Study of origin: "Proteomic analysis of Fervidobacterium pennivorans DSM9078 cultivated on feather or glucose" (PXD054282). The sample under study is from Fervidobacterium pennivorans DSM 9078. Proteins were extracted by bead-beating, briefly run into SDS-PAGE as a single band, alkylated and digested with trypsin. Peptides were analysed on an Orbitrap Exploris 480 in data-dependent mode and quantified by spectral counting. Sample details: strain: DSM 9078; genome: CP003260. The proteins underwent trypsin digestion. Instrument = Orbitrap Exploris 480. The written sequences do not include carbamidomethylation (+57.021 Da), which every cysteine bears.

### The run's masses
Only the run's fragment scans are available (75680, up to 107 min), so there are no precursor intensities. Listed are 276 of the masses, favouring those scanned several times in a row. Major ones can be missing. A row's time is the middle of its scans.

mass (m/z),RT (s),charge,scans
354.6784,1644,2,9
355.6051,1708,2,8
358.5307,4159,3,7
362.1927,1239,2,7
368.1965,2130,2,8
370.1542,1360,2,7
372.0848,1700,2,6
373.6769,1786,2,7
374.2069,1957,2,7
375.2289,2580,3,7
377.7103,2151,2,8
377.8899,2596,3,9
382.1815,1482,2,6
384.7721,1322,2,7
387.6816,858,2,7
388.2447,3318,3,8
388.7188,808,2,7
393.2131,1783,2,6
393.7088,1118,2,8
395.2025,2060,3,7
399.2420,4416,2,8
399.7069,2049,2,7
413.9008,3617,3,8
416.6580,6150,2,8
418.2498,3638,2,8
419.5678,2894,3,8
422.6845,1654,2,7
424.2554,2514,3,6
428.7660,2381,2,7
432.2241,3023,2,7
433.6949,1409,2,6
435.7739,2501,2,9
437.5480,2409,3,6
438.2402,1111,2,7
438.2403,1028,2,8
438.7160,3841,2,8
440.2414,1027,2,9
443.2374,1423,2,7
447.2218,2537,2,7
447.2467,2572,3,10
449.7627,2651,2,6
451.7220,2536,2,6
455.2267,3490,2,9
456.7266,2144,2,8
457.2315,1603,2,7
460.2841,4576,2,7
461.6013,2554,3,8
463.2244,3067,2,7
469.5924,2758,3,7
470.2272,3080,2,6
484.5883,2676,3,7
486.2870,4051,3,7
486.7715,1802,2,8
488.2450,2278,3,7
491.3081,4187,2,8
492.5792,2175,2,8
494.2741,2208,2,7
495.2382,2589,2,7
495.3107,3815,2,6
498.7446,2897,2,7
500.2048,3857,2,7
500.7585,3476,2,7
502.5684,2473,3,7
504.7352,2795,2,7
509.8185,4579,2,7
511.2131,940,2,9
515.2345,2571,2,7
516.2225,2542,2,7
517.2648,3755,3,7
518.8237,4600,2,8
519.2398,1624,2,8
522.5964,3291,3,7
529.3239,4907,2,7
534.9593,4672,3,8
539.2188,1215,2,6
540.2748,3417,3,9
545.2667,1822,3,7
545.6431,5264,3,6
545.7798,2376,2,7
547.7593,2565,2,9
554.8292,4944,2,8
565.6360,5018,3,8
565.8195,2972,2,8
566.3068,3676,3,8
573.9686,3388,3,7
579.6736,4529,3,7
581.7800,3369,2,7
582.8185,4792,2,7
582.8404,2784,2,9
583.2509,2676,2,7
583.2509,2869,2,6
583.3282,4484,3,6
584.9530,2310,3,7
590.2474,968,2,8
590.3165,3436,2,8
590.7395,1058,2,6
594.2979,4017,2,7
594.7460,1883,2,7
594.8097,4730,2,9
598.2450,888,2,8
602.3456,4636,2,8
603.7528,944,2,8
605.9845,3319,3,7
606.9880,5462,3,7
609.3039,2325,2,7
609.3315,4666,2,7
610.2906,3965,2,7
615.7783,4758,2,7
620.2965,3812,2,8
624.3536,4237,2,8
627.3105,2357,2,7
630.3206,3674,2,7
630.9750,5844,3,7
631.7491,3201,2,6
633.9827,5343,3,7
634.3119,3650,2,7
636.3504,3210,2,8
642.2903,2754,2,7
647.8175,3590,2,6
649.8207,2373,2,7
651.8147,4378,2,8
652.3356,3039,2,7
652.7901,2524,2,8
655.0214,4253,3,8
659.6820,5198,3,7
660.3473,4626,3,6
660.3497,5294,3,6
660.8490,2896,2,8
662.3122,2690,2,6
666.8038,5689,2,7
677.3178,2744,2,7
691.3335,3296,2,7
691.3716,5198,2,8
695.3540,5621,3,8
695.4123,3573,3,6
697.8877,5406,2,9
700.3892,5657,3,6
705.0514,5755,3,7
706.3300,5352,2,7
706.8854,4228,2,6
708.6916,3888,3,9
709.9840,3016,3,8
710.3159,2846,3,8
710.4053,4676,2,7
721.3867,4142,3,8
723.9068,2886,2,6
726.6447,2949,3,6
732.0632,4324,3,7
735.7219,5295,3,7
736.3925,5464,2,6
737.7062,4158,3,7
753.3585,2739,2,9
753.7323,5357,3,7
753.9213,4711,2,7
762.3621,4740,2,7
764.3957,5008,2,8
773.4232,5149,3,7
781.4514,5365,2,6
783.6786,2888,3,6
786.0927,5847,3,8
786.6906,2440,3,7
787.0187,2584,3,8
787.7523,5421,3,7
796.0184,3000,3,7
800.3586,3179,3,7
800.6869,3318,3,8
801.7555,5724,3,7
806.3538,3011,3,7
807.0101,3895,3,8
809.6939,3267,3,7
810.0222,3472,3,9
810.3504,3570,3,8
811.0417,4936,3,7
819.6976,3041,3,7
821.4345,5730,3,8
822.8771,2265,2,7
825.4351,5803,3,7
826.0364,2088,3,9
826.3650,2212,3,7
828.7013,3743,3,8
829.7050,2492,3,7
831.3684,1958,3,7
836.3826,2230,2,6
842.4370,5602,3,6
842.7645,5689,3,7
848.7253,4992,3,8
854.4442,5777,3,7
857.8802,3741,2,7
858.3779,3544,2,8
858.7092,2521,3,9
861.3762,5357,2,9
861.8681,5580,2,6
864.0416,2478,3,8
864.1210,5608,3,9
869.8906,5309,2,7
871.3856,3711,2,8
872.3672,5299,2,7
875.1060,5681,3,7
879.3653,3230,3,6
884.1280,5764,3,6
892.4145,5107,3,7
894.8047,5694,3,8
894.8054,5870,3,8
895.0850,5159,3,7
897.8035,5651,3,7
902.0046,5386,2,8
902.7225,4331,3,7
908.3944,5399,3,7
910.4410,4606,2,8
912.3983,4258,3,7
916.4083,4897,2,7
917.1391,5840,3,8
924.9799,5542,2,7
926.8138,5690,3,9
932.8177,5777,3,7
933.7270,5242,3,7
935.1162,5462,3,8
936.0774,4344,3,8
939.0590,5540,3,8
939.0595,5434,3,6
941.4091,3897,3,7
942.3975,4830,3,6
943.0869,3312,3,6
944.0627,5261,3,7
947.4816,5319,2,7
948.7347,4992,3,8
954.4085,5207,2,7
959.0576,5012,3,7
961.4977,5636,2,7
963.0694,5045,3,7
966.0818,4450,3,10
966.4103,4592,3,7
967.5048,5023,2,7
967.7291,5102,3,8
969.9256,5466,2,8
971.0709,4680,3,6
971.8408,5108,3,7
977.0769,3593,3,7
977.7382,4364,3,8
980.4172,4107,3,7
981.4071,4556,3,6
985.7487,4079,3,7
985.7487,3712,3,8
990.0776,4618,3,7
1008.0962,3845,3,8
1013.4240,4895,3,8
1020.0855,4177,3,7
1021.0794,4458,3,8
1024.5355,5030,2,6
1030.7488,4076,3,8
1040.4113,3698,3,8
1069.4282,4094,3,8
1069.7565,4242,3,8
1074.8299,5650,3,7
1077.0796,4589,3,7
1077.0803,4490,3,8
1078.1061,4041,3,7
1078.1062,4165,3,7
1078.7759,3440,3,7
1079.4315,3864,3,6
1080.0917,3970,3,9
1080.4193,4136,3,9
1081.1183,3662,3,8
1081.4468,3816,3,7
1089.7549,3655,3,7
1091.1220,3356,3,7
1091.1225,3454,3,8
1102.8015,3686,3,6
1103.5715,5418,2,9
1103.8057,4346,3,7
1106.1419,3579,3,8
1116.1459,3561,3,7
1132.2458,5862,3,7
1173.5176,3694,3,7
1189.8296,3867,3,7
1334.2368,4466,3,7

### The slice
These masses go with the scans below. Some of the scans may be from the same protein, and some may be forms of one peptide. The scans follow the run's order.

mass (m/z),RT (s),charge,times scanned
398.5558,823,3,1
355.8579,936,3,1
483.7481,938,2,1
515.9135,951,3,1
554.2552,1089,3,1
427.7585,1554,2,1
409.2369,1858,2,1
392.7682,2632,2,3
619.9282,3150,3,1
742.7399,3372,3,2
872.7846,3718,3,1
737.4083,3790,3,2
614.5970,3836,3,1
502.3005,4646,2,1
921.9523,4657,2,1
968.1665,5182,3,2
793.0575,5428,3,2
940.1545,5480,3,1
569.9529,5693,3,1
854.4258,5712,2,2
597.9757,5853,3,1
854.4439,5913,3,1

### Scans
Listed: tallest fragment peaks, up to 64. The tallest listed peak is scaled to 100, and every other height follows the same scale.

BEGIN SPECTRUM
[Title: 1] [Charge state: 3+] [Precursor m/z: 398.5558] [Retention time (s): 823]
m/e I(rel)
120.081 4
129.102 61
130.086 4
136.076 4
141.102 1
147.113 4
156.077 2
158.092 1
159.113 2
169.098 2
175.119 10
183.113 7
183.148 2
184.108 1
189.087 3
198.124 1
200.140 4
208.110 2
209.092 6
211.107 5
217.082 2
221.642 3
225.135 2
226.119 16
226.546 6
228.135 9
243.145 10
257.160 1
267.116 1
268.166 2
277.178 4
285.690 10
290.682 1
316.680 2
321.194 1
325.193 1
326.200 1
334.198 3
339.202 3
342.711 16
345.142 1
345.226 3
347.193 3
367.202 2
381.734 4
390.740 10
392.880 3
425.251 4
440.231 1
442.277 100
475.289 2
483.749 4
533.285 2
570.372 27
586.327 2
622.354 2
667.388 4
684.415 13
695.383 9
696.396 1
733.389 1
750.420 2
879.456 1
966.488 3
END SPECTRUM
Possible identities:
#1 KVSEQFKAEK (prob. 90%)
Annotated peaks: 120.081 = immonium F, 129.102 = y1-H2O, 130.086 = y1-NH3, 147.113 = y1, 347.193 = y3, 367.202 = y6-NH3^2, 392.880 = p-NH3^3, 440.231 = y7^2, 475.289 = y4, 483.749 = y8^2, 533.285 = y9^2, 622.354 = y5, 733.389 = y6-NH3, 750.420 = y6, 879.456 = y7, 966.488 = y8

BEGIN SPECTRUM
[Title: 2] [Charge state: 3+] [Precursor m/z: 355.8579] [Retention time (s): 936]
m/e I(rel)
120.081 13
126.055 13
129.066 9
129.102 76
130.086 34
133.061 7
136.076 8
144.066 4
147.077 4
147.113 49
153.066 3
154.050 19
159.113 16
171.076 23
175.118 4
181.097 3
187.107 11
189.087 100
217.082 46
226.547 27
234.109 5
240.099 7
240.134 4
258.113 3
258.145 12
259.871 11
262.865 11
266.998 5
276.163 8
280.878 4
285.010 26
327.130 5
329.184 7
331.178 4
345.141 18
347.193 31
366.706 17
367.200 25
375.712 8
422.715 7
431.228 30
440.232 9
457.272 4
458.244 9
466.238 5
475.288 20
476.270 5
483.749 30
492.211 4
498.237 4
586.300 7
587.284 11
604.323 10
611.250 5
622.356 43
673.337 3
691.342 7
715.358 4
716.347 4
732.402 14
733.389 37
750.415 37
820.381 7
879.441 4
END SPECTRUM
Against scan 1, the neutral mass is about 128.09 Da lighter. The peaks in common include that scan's y1, y3, y4, y5, y6, y7^2 and y8^2.
Possible identities:
#1 VSEQFKAEK (prob. 99%)
Annotated peaks: 120.081 = immonium F, 129.102 = y1-H2O, 130.086 = y1-NH3, 147.113 = y1, 159.113 = a2, 187.107 = b2, 189.087 = int. SE-CO, 217.082 = int. SE, 258.145 = y2-H2O, 327.130 = int. SEQ-H2O, 329.184 = y3-H2O, 345.141 = int. SEQ, 347.193 = y3, 366.706 = y6-H2O^2, 367.200 = y6-NH3^2, 375.712 = y6^2, 431.228 = y7-H2O^2, 440.232 = y7^2, 457.272 = y4-H2O, 475.288 = y4, 483.749 = y8^2, 492.211 = int. SEQF, 622.356 = y5, 732.402 = y6-H2O, 733.389 = y6-NH3, 750.415 = y6

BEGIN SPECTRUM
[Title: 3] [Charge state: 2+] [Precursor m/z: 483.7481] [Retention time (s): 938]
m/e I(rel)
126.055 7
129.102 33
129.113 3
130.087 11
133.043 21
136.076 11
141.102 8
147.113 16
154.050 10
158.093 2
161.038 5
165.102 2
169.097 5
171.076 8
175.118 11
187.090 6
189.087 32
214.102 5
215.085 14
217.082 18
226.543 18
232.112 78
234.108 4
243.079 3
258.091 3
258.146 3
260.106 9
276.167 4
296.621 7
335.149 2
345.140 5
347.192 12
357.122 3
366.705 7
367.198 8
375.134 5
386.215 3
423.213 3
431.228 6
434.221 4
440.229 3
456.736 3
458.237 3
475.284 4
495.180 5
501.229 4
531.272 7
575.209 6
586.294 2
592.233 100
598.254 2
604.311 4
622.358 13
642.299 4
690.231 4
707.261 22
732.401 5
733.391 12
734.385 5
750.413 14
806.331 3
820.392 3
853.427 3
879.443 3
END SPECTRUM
Relative to scan 2, the neutral mass is about 99.07 Da lighter. Recurring here: that scan's y1, y3, y4, y5, y6 and y7^2.
Possible identities:
#1 SEQFKAEK (prob. 99%)
Annotated peaks: 129.102 = y1-H2O, 130.087 = y1-NH3, 147.113 = y1, 189.087 = a2, 217.082 = b2, 258.146 = y2-H2O, 345.140 = b3, 347.192 = y3, 366.705 = y6-H2O^2, 367.198 = y6-NH3^2, 431.228 = y7-H2O^2, 440.229 = y7^2, 475.284 = y4, 622.358 = y5, 732.401 = y6-H2O, 733.391 = y6-NH3, 750.413 = y6, 820.392 = b7, 879.443 = y7

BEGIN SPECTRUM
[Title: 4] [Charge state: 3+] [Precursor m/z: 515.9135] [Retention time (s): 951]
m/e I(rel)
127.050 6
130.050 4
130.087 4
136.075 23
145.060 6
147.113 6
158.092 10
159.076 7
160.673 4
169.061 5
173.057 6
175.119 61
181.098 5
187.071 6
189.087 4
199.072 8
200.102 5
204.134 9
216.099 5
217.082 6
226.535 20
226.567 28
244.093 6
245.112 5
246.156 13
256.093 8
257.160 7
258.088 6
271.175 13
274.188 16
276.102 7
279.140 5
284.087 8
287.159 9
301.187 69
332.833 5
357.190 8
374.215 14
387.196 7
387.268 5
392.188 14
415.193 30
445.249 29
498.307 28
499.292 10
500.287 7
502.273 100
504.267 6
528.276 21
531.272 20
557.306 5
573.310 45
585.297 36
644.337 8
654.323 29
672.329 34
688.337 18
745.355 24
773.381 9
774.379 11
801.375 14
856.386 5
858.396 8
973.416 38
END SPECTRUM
Possible identities:
#1 REEIGSEGDAGAQAR (prob. 99%)
Annotated peaks: 127.050 = int. GS-H2O, 145.060 = int. GS, 158.092 = y1-NH3, 159.076 = int. EG-CO, 169.061 = int. EG-H2O, 173.057 = int. GD, 175.119 = y1, 187.071 = int. EG, 189.087 = int. SE-CO, 199.072 = int. SE-H2O, 200.102 = int. AQ, 217.082 = int. SE, 244.093 = int. GDA, 246.156 = y2, 287.159 = y6^2, 357.190 = y3-NH3, 374.215 = y3, 387.196 = a3, 392.188 = b7-H2O^2, 415.193 = b3, 445.249 = y4, 502.273 = y5, 528.276 = b4, 557.306 = a5, 573.310 = y6, 585.297 = b5, 644.337 = a6, 654.323 = b6-H2O, 672.329 = b6, 688.337 = y7, 745.355 = y8, 773.381 = a7, 801.375 = b7, 856.386 = y9-H2O, 858.396 = b8, 973.416 = b9

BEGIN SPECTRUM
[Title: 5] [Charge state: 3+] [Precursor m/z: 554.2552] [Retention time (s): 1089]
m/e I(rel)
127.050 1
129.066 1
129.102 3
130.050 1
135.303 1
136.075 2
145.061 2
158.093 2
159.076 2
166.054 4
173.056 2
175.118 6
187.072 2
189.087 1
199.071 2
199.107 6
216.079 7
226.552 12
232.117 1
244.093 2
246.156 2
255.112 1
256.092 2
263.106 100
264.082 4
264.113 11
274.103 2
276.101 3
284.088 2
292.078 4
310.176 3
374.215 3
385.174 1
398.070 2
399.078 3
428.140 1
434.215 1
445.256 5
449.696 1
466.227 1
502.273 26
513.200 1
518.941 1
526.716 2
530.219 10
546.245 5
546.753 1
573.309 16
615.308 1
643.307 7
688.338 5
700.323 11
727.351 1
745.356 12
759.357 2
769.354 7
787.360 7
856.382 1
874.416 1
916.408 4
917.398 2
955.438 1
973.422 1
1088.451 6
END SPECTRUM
Compared with scan 4, the neutral mass is about 115.03 Da heavier. Recurring here: that scan's y1, y2, y3, y4, y5, y6, y7 and y8. Moved by the same mass: scan 4's b3 to 530.219 (b4 here), b4 to 643.307 (b5 here), b5 to 700.323 (b6 here), b6 to 787.360 (b7 here), b7 to 916.408 (b8 here).
Possible identities:
#1 DREEIGSEGDAGAQAR (prob. 99%)
Annotated peaks: 127.050 = int. GS-H2O, 129.066 = int. AG, 145.061 = int. GS, 158.093 = y1-NH3, 159.076 = int. EG-CO, 173.056 = int. GD, 175.118 = y1, 187.072 = int. EG, 244.093 = int. GDA, 246.156 = y2, 255.112 = b2-NH3, 256.092 = int. GSE-H2O, 274.103 = int. GSE, 374.215 = y3, 385.174 = b7-H2O^2, 445.256 = y4, 449.696 = b8-H2O^2, 502.273 = y5, 513.200 = b4-NH3, 530.219 = b4, 573.309 = y6, 615.308 = a5, 643.307 = b5, 688.338 = y7, 700.323 = b6, 727.351 = y8-H2O, 745.356 = y8, 769.354 = b7-H2O, 787.360 = b7, 856.382 = y9-H2O, 874.416 = y9, 916.408 = b8, 973.422 = b9, 1088.451 = b10

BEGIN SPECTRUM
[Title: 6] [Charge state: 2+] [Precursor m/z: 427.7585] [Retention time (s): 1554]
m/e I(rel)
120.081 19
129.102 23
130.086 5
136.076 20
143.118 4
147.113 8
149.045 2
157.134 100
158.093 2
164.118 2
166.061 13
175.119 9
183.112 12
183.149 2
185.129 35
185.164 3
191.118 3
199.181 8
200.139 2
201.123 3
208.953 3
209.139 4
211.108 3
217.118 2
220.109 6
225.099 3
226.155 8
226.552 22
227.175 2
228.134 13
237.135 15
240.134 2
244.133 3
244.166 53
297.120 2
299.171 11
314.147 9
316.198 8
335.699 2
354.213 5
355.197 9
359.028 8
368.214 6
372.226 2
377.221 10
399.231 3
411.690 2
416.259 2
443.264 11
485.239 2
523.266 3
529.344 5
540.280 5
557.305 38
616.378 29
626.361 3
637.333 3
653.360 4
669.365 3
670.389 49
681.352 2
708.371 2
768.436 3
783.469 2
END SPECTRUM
Possible identities:
#1 ALLNAQPK (prob. 99%)
Annotated peaks: 129.102 = y1-H2O, 130.086 = y1-NH3, 147.113 = y1, 157.134 = a2, 185.129 = b2, 199.181 = int. LL-CO, 200.139 = int. LN-CO, 226.155 = y2-H2O, 227.175 = int. LL, 228.134 = int. LN, 244.166 = y2, 299.171 = int. LNA, 314.147 = int. NAQ, 335.699 = y6^2, 354.213 = y3-H2O, 355.197 = y3-NH3, 372.226 = y3, 443.264 = y4, 540.280 = y5-NH3, 557.305 = y5, 653.360 = y6-NH3, 670.389 = y6, 783.469 = y7

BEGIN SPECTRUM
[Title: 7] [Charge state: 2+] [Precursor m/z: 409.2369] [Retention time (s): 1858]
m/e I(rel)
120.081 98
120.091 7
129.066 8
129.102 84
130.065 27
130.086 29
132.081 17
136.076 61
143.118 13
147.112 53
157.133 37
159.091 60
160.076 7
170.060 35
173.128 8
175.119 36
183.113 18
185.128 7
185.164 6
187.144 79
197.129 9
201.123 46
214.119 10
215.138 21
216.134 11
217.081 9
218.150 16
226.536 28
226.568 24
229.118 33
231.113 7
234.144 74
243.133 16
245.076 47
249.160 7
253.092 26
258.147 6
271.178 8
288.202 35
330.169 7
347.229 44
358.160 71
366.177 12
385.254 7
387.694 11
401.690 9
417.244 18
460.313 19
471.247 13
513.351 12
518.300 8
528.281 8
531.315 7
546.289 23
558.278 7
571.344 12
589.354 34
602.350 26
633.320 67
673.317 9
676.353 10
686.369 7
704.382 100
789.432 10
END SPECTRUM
Possible identities:
#1 LDEIISK (prob. 45%)
#2 LDEILSK (prob. 45%)
#3 IDEIISK (prob. 5%)
These differ only by I and L, which have the same mass.
Annotated peaks for the leading candidate: 129.102 = y1-H2O, 130.086 = y1-NH3, 147.112 = y1, 201.123 = a2, 216.134 = y2-H2O, 229.118 = b2, 234.144 = y2, 330.169 = a3, 347.229 = y3, 358.160 = b3, 460.313 = y4, 471.247 = b4, 571.344 = y5-H2O, 589.354 = y5, 686.369 = y6-H2O, 704.382 = y6

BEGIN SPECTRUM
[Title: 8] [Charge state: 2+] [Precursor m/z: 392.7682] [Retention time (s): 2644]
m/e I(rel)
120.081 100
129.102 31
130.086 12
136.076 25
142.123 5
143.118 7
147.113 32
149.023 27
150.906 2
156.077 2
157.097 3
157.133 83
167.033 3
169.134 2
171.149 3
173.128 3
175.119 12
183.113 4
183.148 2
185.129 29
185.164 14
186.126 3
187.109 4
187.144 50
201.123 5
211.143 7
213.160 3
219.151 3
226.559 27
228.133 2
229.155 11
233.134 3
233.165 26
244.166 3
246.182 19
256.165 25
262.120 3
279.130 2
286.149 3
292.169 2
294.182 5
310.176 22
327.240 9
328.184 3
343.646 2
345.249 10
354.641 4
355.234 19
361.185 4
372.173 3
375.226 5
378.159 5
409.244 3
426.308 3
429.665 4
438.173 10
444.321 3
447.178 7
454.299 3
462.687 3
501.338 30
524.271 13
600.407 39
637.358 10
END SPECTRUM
Possible identities:
#1 ALVGVVVK (prob. 99%)
Annotated peaks: 129.102 = y1-H2O, 130.086 = y1-NH3, 147.113 = y1, 157.133 = a2, 185.129 = b2, 229.155 = y2-NH3, 246.182 = y2, 256.165 = int. VGV, 327.240 = y3-H2O, 345.249 = y3, 355.234 = int. VGVV, 426.308 = y4-H2O, 444.321 = y4, 501.338 = y5, 600.407 = y6

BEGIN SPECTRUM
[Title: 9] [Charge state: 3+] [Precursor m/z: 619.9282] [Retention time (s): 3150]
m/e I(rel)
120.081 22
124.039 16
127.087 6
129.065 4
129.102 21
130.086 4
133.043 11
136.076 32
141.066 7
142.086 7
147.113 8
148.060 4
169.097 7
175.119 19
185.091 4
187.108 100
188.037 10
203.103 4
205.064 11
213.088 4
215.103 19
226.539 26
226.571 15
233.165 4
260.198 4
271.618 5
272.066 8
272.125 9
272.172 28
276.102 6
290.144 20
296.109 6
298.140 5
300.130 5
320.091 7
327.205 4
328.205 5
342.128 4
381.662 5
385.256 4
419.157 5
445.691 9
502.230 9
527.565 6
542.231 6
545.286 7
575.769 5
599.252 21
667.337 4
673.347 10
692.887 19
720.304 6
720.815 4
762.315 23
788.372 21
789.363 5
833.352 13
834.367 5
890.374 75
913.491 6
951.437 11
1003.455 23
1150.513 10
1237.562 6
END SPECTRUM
Possible identities:
#1 DVGM(+15.99)DSSFIGAYGHDDR (prob. 99%)
Annotated peaks: 120.081 = immonium F, 129.065 = int. GA, 136.076 = immonium Y, 175.119 = y1, 187.108 = a2, 205.064 = int. GM(+15.99), 215.103 = b2, 271.618 = y4^2, 272.125 = b3, 290.144 = y2, 300.130 = y5^2, 320.091 = int. GM(+15.99)D, 381.662 = y6^2, 419.157 = b4, 445.691 = y8^2, 502.230 = y9^2, 542.231 = y4, 575.769 = y10^2, 599.252 = y5, 720.304 = y13^2, 762.315 = y6, 833.352 = y7, 890.374 = y8, 1003.455 = y9, 1150.513 = y10, 1237.562 = y11

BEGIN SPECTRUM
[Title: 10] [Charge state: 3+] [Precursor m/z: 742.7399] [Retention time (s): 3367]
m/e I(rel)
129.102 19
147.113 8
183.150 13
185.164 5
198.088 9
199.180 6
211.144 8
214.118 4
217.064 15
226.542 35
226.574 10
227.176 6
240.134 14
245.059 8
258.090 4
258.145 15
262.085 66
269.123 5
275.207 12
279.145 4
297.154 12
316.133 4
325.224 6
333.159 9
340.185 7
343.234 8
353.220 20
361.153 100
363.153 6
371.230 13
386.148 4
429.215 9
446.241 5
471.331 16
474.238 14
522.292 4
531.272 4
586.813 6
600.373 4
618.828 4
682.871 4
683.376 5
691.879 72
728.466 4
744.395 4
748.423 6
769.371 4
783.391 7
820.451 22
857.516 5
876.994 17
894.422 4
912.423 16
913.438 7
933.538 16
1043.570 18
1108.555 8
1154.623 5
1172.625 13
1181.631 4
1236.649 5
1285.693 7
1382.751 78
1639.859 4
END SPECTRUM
Possible identities:
#1 M(+15.99)NVILGSIPLEGEEKEPVKK (prob. 99%)
Annotated peaks: 129.102 = y1-H2O, 147.113 = y1, 183.150 = int. IP-CO, 198.088 = b2-CH4SO, 199.180 = int. IL-CO, 211.144 = int. IP, 214.118 = int. NV, 227.176 = int. IL, 240.134 = int. EK-H2O, 245.059 = b2-NH3, 258.145 = int. EK, 262.085 = b2, 275.207 = y2, 297.154 = b3-CH4SO, 325.224 = int. PVK, 333.159 = a3, 340.185 = int. PLE, 361.153 = b3, 371.230 = int. ILGS, 446.241 = a4, 471.331 = y4, 474.238 = b4, 522.292 = y9^2, 586.813 = y10^2, 600.373 = y5, 682.871 = y12-H2O^2, 683.376 = y12-NH3^2, 691.879 = y12^2, 728.466 = y6, 748.423 = y13^2, 820.451 = y15^2, 857.516 = y7, 876.994 = y16^2, 933.538 = y17^2, 1043.570 = y9, 1154.623 = y10-H2O, 1172.625 = y10, 1285.693 = y11, 1382.751 = y12

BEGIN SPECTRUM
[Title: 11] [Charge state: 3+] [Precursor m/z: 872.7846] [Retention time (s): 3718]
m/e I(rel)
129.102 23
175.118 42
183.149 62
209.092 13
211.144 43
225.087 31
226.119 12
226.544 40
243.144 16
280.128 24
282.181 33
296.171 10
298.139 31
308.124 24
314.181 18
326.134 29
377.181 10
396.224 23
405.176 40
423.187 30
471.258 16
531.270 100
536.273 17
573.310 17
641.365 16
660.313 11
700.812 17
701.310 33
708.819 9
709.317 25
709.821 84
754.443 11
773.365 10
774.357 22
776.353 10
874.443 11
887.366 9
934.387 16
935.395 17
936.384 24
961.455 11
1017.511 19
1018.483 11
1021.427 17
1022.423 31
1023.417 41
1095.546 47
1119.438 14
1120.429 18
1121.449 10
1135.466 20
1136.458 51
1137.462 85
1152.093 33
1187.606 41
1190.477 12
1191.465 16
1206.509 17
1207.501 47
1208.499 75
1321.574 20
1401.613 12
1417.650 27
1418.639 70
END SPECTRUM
Possible identities:
#1 NKAIGVILFDREEIGSEGDAGAQAR (prob. 90%)
Annotated peaks: 175.118 = y1, 226.119 = b2-NH3, 243.144 = b2, 296.171 = b3-H2O, 314.181 = b3, 573.310 = y6, 773.365 = y15^2, 1017.511 = y19^2, 1095.546 = y21^2, 1152.093 = y22^2, 1187.606 = y23^2

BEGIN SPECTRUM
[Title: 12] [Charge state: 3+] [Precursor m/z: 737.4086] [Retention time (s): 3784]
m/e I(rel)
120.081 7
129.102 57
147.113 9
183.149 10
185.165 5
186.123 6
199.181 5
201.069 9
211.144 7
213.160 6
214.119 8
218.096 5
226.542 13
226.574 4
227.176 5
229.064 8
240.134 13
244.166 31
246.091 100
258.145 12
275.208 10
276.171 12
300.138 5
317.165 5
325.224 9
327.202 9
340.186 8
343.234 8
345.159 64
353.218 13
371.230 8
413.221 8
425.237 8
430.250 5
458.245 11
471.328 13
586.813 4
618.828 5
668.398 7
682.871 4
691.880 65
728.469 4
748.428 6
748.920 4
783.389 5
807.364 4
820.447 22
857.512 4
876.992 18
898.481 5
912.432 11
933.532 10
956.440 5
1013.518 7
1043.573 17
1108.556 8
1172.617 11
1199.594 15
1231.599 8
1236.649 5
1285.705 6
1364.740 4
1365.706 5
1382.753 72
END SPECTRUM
Compared with scan 10, the neutral mass is about 15.99 Da lighter. Recurring here: that scan's y10^2, y11, y12, y12^2, y13^2, y15^2, y16^2 and y17^2. Moved by the same mass: that scan's b2 to 246.091, b3 to 345.159, b4 to 458.245.
Possible identities:
#1 MNVILGSIPLEGEEKEPVKK (prob. 99%)
Annotated peaks: 129.102 = y1-H2O, 147.113 = y1, 183.149 = int. IP-CO, 185.165 = int. VI-CO, 186.123 = int. NV-CO, 199.181 = int. IL-CO, 211.144 = int. IP, 213.160 = int. VI, 214.119 = int. NV, 218.096 = a2, 227.176 = int. IL, 229.064 = b2-NH3, 240.134 = int. EK-H2O, 246.091 = b2, 258.145 = int. EK, 275.208 = y2, 317.165 = a3, 325.224 = int. PVK, 327.202 = int. NVI, 340.186 = int. PLE, 345.159 = b3, 371.230 = int. ILGS, 430.250 = a4, 458.245 = b4, 471.328 = y4, 586.813 = y10^2, 682.871 = y12-H2O^2, 691.880 = y12^2, 728.469 = y6, 748.428 = y13^2, 820.447 = y15^2, 857.512 = y7, 876.992 = y16^2, 933.532 = y17^2, 1043.573 = y9, 1172.617 = y10, 1285.705 = y11, 1364.740 = y12-H2O, 1382.753 = y12

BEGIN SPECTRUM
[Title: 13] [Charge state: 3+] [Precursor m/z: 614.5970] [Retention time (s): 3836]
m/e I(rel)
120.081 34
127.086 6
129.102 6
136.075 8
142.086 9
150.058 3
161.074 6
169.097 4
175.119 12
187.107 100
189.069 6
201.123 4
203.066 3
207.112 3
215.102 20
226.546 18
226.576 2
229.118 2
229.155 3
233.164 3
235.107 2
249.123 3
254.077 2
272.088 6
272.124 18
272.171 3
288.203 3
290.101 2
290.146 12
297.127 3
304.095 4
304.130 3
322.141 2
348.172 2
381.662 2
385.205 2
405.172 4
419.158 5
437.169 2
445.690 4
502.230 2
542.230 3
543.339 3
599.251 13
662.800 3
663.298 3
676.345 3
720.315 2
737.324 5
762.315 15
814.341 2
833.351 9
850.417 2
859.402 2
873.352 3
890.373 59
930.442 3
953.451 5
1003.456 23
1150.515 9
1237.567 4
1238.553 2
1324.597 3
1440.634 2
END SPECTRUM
Relative to scan 9, this peptide measures about 15.99 Da lighter. Shared peaks include that scan's y7, y8, y8^2, y9, y9^2, y10, y11 and y13^2.
Possible identities:
#1 DVGMDSSFIGAYGHDDR (prob. 99%)
Annotated peaks: 120.081 = immonium F, 136.075 = immonium Y, 161.074 = int. GM-CO, 175.119 = y1, 187.107 = a2, 189.069 = int. GM, 203.066 = int. DS, 207.112 = int. SF-CO, 215.102 = b2, 235.107 = int. SF, 272.124 = b3, 290.146 = y2, 304.095 = int. GMD, 304.130 = int. SSF-H2O, 322.141 = int. SSF, 381.662 = y6^2, 405.172 = y3, 437.169 = int. DSSF, 445.690 = y8^2, 502.230 = y9^2, 542.230 = y4, 599.251 = y5, 662.800 = y12^2, 663.298 = y12^2 M+1, 720.315 = y13^2, 762.315 = y6, 814.341 = y15^2, 833.351 = y7, 873.352 = y8-NH3, 890.373 = y8, 1003.456 = y9, 1150.515 = y10, 1237.567 = y11, 1324.597 = y12

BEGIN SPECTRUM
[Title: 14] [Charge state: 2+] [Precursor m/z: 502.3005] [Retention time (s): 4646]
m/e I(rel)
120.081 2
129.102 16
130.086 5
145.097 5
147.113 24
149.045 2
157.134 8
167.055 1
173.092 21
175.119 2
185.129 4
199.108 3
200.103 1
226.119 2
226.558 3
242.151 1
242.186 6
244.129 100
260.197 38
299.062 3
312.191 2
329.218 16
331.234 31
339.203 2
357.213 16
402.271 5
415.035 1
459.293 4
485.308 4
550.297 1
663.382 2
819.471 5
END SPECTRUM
Possible identities:
#1 AIGVILFDR (prob. 90%)
Annotated peaks: 120.081 = immonium F, 157.134 = a2, 175.119 = y1, 185.129 = b2, 242.151 = b3, 550.297 = y4, 663.382 = y5, 819.471 = y7

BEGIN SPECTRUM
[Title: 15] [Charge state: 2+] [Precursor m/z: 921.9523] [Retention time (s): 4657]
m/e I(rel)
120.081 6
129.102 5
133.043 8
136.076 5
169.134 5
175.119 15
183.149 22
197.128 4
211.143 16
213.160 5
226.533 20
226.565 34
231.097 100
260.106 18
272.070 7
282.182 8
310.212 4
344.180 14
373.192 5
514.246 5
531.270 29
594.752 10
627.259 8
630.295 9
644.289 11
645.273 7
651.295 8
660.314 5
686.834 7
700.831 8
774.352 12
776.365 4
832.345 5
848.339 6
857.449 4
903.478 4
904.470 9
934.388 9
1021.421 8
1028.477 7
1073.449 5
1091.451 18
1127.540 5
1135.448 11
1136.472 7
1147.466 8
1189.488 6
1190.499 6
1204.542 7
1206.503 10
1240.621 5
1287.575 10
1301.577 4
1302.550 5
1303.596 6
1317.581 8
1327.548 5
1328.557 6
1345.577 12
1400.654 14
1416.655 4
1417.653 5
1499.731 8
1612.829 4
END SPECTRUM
Possible identities:
#1 VCIGCEEKDPVLVLPD (prob. 99%)
Annotated peaks: 133.043 = immonium C(cam), 231.097 = y2, 260.106 = b2, 310.212 = int. PVL, 344.180 = y3, 373.192 = b3, 594.752 = b10^2, 644.289 = b11^2, 700.831 = b12^2, 848.339 = b7, 1073.449 = b9-H2O, 1091.451 = b9, 1287.575 = b11, 1400.654 = b12, 1499.731 = b13, 1612.829 = b14

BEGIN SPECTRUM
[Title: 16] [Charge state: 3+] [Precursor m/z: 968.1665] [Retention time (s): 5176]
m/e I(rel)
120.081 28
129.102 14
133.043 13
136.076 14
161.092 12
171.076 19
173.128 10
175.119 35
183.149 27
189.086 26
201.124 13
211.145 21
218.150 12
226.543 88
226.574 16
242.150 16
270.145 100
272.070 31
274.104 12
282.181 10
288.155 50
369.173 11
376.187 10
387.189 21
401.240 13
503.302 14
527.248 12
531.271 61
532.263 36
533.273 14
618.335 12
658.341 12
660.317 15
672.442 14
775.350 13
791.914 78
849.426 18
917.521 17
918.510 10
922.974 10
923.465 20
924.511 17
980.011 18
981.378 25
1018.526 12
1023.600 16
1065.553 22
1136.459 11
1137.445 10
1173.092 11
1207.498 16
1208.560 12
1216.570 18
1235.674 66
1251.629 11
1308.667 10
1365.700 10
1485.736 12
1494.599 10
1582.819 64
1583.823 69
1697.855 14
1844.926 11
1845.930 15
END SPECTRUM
Possible identities:
#1 STVLSADVTALFDPSYPDVHDKLNVAK (prob. 90%)
Annotated peaks: 120.081 = immonium F, 129.102 = y1-H2O, 136.076 = immonium Y, 161.092 = a2, 171.076 = b2-H2O, 189.086 = b2, 201.124 = y2-NH3, 218.150 = y2, 270.145 = b3-H2O, 274.104 = int. SAD, 288.155 = b3, 376.187 = int. LFD, 387.189 = int. LSAD, 401.240 = b4, 503.302 = y9-H2O^2, 618.335 = y11^2, 672.442 = y6, 791.914 = y14^2, 849.426 = y15^2, 922.974 = y16^2, 924.511 = y8, 1023.600 = y9, 1065.553 = y19^2, 1235.674 = y11, 1251.629 = y23^2, 1582.819 = y14, 1583.823 = y14 M+1, 1697.855 = y15, 1844.926 = y16, 1845.930 = y16 M+1

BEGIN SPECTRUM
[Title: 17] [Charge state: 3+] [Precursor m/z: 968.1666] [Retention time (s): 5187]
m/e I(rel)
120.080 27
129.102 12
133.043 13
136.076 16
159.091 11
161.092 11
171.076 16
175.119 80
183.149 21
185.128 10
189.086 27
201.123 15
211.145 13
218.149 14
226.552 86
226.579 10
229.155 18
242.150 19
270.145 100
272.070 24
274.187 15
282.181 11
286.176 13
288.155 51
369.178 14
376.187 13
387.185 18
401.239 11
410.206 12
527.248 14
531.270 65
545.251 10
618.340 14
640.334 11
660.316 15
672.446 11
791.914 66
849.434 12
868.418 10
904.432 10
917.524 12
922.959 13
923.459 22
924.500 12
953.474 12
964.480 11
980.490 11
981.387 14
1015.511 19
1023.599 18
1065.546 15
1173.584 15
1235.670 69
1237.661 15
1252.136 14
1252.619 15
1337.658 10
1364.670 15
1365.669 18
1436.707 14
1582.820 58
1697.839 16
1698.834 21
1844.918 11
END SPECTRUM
The same precursor as scan 16 and at about the same time. The peaks in common include that scan's y11^2, y14, y14^2, y15, y15^2, y16, y16^2 and y19^2.
Possible identities:
#1 STVLSADVTALFDPSYPDVHDKLNVAK (prob. 90%)
Annotated peaks: 120.080 = immonium F, 129.102 = y1-H2O, 136.076 = immonium Y, 161.092 = a2, 171.076 = b2-H2O, 185.128 = int. AL, 189.086 = b2, 201.123 = y2-NH3, 218.149 = y2, 270.145 = b3-H2O, 286.176 = int. TAL, 288.155 = b3, 376.187 = int. LFD, 387.185 = int. LSAD, 401.239 = b4, 618.340 = y11^2, 672.446 = y6, 791.914 = y14^2, 849.434 = y15^2, 922.959 = y16^2, 923.459 = y16^2 M+1, 1023.599 = y9, 1065.546 = y19^2, 1235.670 = y11, 1582.820 = y14, 1697.839 = y15, 1698.834 = y15 M+1, 1844.918 = y16

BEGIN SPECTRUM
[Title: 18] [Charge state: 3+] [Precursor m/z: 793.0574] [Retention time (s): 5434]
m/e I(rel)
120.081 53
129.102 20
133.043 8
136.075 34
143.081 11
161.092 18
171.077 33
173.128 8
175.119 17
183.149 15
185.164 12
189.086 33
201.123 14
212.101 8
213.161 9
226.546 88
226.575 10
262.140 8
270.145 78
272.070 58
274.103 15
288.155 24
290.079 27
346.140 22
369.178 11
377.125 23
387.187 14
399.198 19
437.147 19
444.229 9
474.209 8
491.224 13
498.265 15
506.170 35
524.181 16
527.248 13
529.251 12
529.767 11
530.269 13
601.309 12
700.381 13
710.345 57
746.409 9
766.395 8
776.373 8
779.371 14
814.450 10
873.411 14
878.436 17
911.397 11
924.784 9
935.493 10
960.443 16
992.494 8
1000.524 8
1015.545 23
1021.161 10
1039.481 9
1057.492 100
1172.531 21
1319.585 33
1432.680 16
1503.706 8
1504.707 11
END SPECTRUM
Relative to scan 16, the neutral mass is about 525.33 Da lighter. Recurring here: scan 16's b2 and b3. Moved by the same mass, divided by the ion's charge: scan 16's y9 to 498.265 (y4 here), y11 to 710.345 (y6 here), y14 to 1057.492 (y9 here), y14^2 to 529.251 (y9^2 here), y15 to 1172.531 (y10 here).
Possible identities:
#1 STVLSADVTALFDPSYPDVHDK (prob. 99%)
Annotated peaks: 120.081 = immonium F, 129.102 = y1-H2O, 136.075 = immonium Y, 161.092 = a2, 171.077 = b2-H2O, 173.128 = int. TV-CO, 185.164 = int. VL-CO, 189.086 = b2, 201.123 = int. TV, 213.161 = int. VL, 262.140 = y2, 270.145 = b3-H2O, 274.103 = int. SAD, 288.155 = b3, 387.187 = int. LSAD, 399.198 = y3, 498.265 = y4, 529.251 = y9^2, 710.345 = y6, 873.411 = y7, 960.443 = y8, 1039.481 = y9-H2O, 1057.492 = y9, 1172.531 = y10, 1319.585 = y11, 1432.680 = y12, 1503.706 = y13, 1504.707 = y13 M+1

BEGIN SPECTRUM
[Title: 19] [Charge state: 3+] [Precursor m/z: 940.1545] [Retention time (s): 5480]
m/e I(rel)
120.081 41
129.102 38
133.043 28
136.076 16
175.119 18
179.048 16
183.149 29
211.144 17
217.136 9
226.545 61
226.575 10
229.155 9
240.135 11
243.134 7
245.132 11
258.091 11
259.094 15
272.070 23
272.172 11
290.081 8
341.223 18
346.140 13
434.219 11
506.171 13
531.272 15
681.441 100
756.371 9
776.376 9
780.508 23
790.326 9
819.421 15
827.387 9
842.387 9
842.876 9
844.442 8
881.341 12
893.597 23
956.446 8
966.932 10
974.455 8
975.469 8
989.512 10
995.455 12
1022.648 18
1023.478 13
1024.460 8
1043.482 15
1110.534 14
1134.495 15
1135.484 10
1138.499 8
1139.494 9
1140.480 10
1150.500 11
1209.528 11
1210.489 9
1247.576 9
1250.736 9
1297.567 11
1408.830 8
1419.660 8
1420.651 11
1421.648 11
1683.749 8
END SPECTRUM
Possible identities:
#1 EKYNIEEEDFISADLELVPALKPR (prob. 90%)
Annotated peaks: 120.081 = immonium F, 136.076 = immonium Y, 175.119 = y1, 240.135 = b2-H2O, 272.172 = y2, 341.223 = y6^2, 681.441 = y6, 780.508 = y7, 842.387 = b14^2, 893.597 = y8, 1022.648 = y9, 1150.500 = b9, 1250.736 = y11, 1297.567 = b10, 1408.830 = y13, 1683.749 = b14

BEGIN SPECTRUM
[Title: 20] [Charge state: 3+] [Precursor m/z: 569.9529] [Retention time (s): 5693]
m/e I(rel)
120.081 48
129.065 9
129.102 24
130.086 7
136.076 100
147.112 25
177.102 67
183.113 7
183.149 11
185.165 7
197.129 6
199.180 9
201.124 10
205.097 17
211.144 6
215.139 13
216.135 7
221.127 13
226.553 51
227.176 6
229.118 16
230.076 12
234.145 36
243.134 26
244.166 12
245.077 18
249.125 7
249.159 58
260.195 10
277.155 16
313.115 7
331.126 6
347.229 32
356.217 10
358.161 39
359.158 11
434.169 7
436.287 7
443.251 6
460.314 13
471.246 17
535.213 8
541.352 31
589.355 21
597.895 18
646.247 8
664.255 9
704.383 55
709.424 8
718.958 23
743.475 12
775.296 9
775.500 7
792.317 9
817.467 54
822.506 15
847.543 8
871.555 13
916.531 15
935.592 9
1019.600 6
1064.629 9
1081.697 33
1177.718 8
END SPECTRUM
Possible identities:
#1 GFNDTEQVLDEIISK (prob. 99%)
Annotated peaks: 120.081 = immonium F, 129.102 = y1-H2O, 130.086 = y1-NH3, 147.112 = y1, 177.102 = a2, 205.097 = b2, 216.135 = y2-H2O, 234.145 = y2, 313.115 = int. NDT-H2O, 331.126 = int. NDT, 347.229 = y3, 356.217 = int. EII, 358.161 = int. LDE, 359.158 = int. TEQ, 434.169 = b4, 443.251 = int. EIIS, 460.314 = y4, 471.246 = int. LDEI, 535.213 = b5, 589.355 = y5, 646.247 = b6-H2O, 664.255 = b6, 704.383 = y6, 775.296 = b7-NH3, 792.317 = b7, 817.467 = y7, 916.531 = y8

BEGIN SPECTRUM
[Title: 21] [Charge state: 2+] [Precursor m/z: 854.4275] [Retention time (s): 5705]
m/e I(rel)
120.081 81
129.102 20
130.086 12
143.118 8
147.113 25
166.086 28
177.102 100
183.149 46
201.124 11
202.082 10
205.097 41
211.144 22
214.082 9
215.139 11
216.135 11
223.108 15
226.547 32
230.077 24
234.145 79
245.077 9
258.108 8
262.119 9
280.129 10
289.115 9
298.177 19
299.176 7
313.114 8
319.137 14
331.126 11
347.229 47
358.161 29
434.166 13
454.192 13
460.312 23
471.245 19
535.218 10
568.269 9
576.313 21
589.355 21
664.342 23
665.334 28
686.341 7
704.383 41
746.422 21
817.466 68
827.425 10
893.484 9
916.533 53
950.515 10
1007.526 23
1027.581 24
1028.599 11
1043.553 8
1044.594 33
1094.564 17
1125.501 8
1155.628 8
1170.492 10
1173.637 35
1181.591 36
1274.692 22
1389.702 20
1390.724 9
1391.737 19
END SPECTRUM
Same neutral mass as scan 20, at another charge and at about the same time. Recurring here: that scan's y1, y2, y3, y4, y5, y6, y7 and y8.
Possible identities:
#1 GFNDTEQVLDEIISK (prob. 99%)
Annotated peaks: 120.081 = immonium F, 129.102 = y1-H2O, 130.086 = y1-NH3, 147.113 = y1, 177.102 = a2, 201.124 = int. IS, 202.082 = int. ND-CO, 205.097 = b2, 216.135 = y2-H2O, 230.077 = int. ND, 234.145 = y2, 245.077 = int. DE, 258.108 = int. EQ, 262.119 = int. FN, 313.114 = int. NDT-H2O, 319.137 = b3, 331.126 = int. NDT, 347.229 = y3, 358.161 = int. LDE, 434.166 = b4, 460.312 = y4, 471.245 = int. LDEI, 535.218 = b5, 589.355 = y5, 704.383 = y6, 817.466 = y7, 916.533 = y8, 1044.594 = y9, 1155.628 = y10-H2O, 1173.637 = y10, 1274.692 = y11, 1389.702 = y12

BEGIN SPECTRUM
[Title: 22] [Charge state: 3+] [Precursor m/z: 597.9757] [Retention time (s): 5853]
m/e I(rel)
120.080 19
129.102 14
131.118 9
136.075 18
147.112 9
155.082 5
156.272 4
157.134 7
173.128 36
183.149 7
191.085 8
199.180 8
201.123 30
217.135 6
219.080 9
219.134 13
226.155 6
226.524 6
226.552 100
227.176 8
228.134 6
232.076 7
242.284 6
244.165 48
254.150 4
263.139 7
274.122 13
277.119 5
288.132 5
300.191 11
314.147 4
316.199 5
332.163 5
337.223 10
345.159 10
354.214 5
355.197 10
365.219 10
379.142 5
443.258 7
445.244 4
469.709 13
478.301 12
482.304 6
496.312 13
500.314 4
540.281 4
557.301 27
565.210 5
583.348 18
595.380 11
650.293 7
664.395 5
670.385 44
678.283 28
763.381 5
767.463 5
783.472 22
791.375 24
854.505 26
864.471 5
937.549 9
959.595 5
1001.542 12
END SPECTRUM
Compared with scan 6, the neutral mass is about 937.40 Da heavier. Recurring here: scan 6's y1, y2, y4, y5, y6 and y7.
Possible identities:
#1 ICAFEGIM(+15.99)ALLNAQPK (prob. 99%)
Annotated peaks: 120.080 = immonium F, 129.102 = y1-H2O, 147.112 = y1, 226.155 = y2-H2O, 244.165 = y2, 274.122 = b2, 314.147 = int. NAQ, 332.163 = int. IM(+15.99)A, 345.159 = b3, 354.214 = y3-H2O, 355.197 = y3-NH3, 379.142 = int. CAF, 443.258 = y4, 445.244 = int. IM(+15.99)AL, 540.281 = y5-NH3, 557.301 = y5, 650.293 = a6, 670.385 = y6, 678.283 = b6, 763.381 = a7, 783.472 = y7, 791.375 = b7, 854.505 = y8, 937.549 = y9-CH4SO, 1001.542 = y9

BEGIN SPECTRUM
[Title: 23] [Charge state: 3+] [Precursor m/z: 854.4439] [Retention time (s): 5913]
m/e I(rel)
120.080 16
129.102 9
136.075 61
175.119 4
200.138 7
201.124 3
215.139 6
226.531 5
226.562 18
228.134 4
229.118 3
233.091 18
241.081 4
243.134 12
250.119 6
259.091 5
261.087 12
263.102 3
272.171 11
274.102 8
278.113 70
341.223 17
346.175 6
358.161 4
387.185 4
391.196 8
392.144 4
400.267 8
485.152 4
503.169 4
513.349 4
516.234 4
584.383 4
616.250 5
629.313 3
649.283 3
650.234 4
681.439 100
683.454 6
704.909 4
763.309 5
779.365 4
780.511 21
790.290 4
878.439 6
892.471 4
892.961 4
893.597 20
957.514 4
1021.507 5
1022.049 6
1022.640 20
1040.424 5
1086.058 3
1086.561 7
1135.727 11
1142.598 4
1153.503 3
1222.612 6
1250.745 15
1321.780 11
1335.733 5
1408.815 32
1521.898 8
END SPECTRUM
Against scan 19, this peptide measures about 257.13 Da lighter. Recurring here: scan 19's y2, y6, y6^2, y7, y8, y9, y11 and y13. Shifted by that mass: scan 19's b10 to 1040.424 (b8 here).
Possible identities:
#1 YNIEEEDFISADLELVPALKPR (prob. 99%)
Annotated peaks: 120.080 = immonium F, 136.075 = immonium Y, 175.119 = y1, 200.138 = int. NI-CO, 201.124 = int. IS, 215.139 = int. IE-CO, 228.134 = int. NI, 229.118 = int. DL, 241.081 = int. EE-H2O, 243.134 = int. IE, 250.119 = a2, 259.091 = int. EE, 261.087 = b2-NH3, 263.102 = int. DF, 272.171 = y2, 274.102 = int. SAD, 278.113 = b2, 341.223 = y6^2, 358.161 = int. DLE, 387.185 = int. ISAD, 391.196 = b3, 392.144 = int. EDF, 400.267 = y3, 513.349 = y4, 584.383 = y5, 649.283 = b5, 681.439 = y6, 704.909 = y13^2, 780.511 = y7, 893.597 = y8, 1022.640 = y9, 1040.424 = b8, 1086.058 = y19^2, 1086.561 = y19^2 M+1, 1135.727 = y10, 1142.598 = y20^2, 1153.503 = b9, 1250.745 = y11, 1321.780 = y12, 1408.815 = y13, 1521.898 = y14

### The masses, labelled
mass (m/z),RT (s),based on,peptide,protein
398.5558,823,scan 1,KVSEQFKAEK,M18 family aminopeptidase (H9UBK6)
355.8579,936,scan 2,VSEQFKAEK,M18 family aminopeptidase (H9UBK6)
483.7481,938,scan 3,SEQFKAEK,M18 family aminopeptidase (H9UBK6)
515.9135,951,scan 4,REEIGSEGDAGAQAR,M18 family aminopeptidase (H9UBK6)
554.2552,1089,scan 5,DREEIGSEGDAGAQAR,M18 family aminopeptidase (H9UBK6)
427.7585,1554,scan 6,ALLNAQPK,M18 family aminopeptidase (H9UBK6)
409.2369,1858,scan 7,LDEIISK (I or L uncertain),M18 family aminopeptidase (H9UBK6)
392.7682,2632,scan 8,ALVGVVVK,M18 family aminopeptidase (H9UBK6)
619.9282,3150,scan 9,DVGM(+15.99)DSSFIGAYGHDDR,M18 family aminopeptidase (H9UBK6)
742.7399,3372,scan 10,M(+15.99)NVILGSIPLEGEEKEPVKK,M18 family aminopeptidase (H9UBK6)
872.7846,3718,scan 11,NKAIGVILFDREEIGSEGDAGAQAR,M18 family aminopeptidase (H9UBK6)
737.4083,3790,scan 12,MNVILGSIPLEGEEKEPVKK,M18 family aminopeptidase (H9UBK6)
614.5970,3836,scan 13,DVGMDSSFIGAYGHDDR,M18 family aminopeptidase (H9UBK6)
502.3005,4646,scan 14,AIGVILFDR,M18 family aminopeptidase (H9UBK6)
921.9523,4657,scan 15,VCIGCEEKDPVLVLPD,M18 family aminopeptidase (H9UBK6)
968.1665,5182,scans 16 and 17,STVLSADVTALFDPSYPDVHDKLNVAK,M18 family aminopeptidase (H9UBK6)
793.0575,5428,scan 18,STVLSADVTALFDPSYPDVHDK,M18 family aminopeptidase (H9UBK6)
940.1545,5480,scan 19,EKYNIEEEDFISADLELVPALKPR,M18 family aminopeptidase (H9UBK6)
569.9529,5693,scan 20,GFNDTEQVLDEIISK,M18 family aminopeptidase (H9UBK6)
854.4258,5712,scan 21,GFNDTEQVLDEIISK,M18 family aminopeptidase (H9UBK6)
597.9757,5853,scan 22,ICAFEGIM(+15.99)ALLNAQPK,M18 family aminopeptidase (H9UBK6)
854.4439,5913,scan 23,YNIEEEDFISADLELVPALKPR,M18 family aminopeptidase (H9UBK6)

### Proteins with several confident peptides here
- Scans 1, 2, 3, 4, 5, 6, 7, 8, 9, 10, 11, 12, 13, 14, 15, 16, 17, 18, 19, 20, 21, 22 and 23: 19 peptides of M18 family aminopeptidase (Ferpe_0782, H9UBK6). These scans cover residues 129-136, 144-159, 170-199, 207-288 and 302-343 of its 447 residues.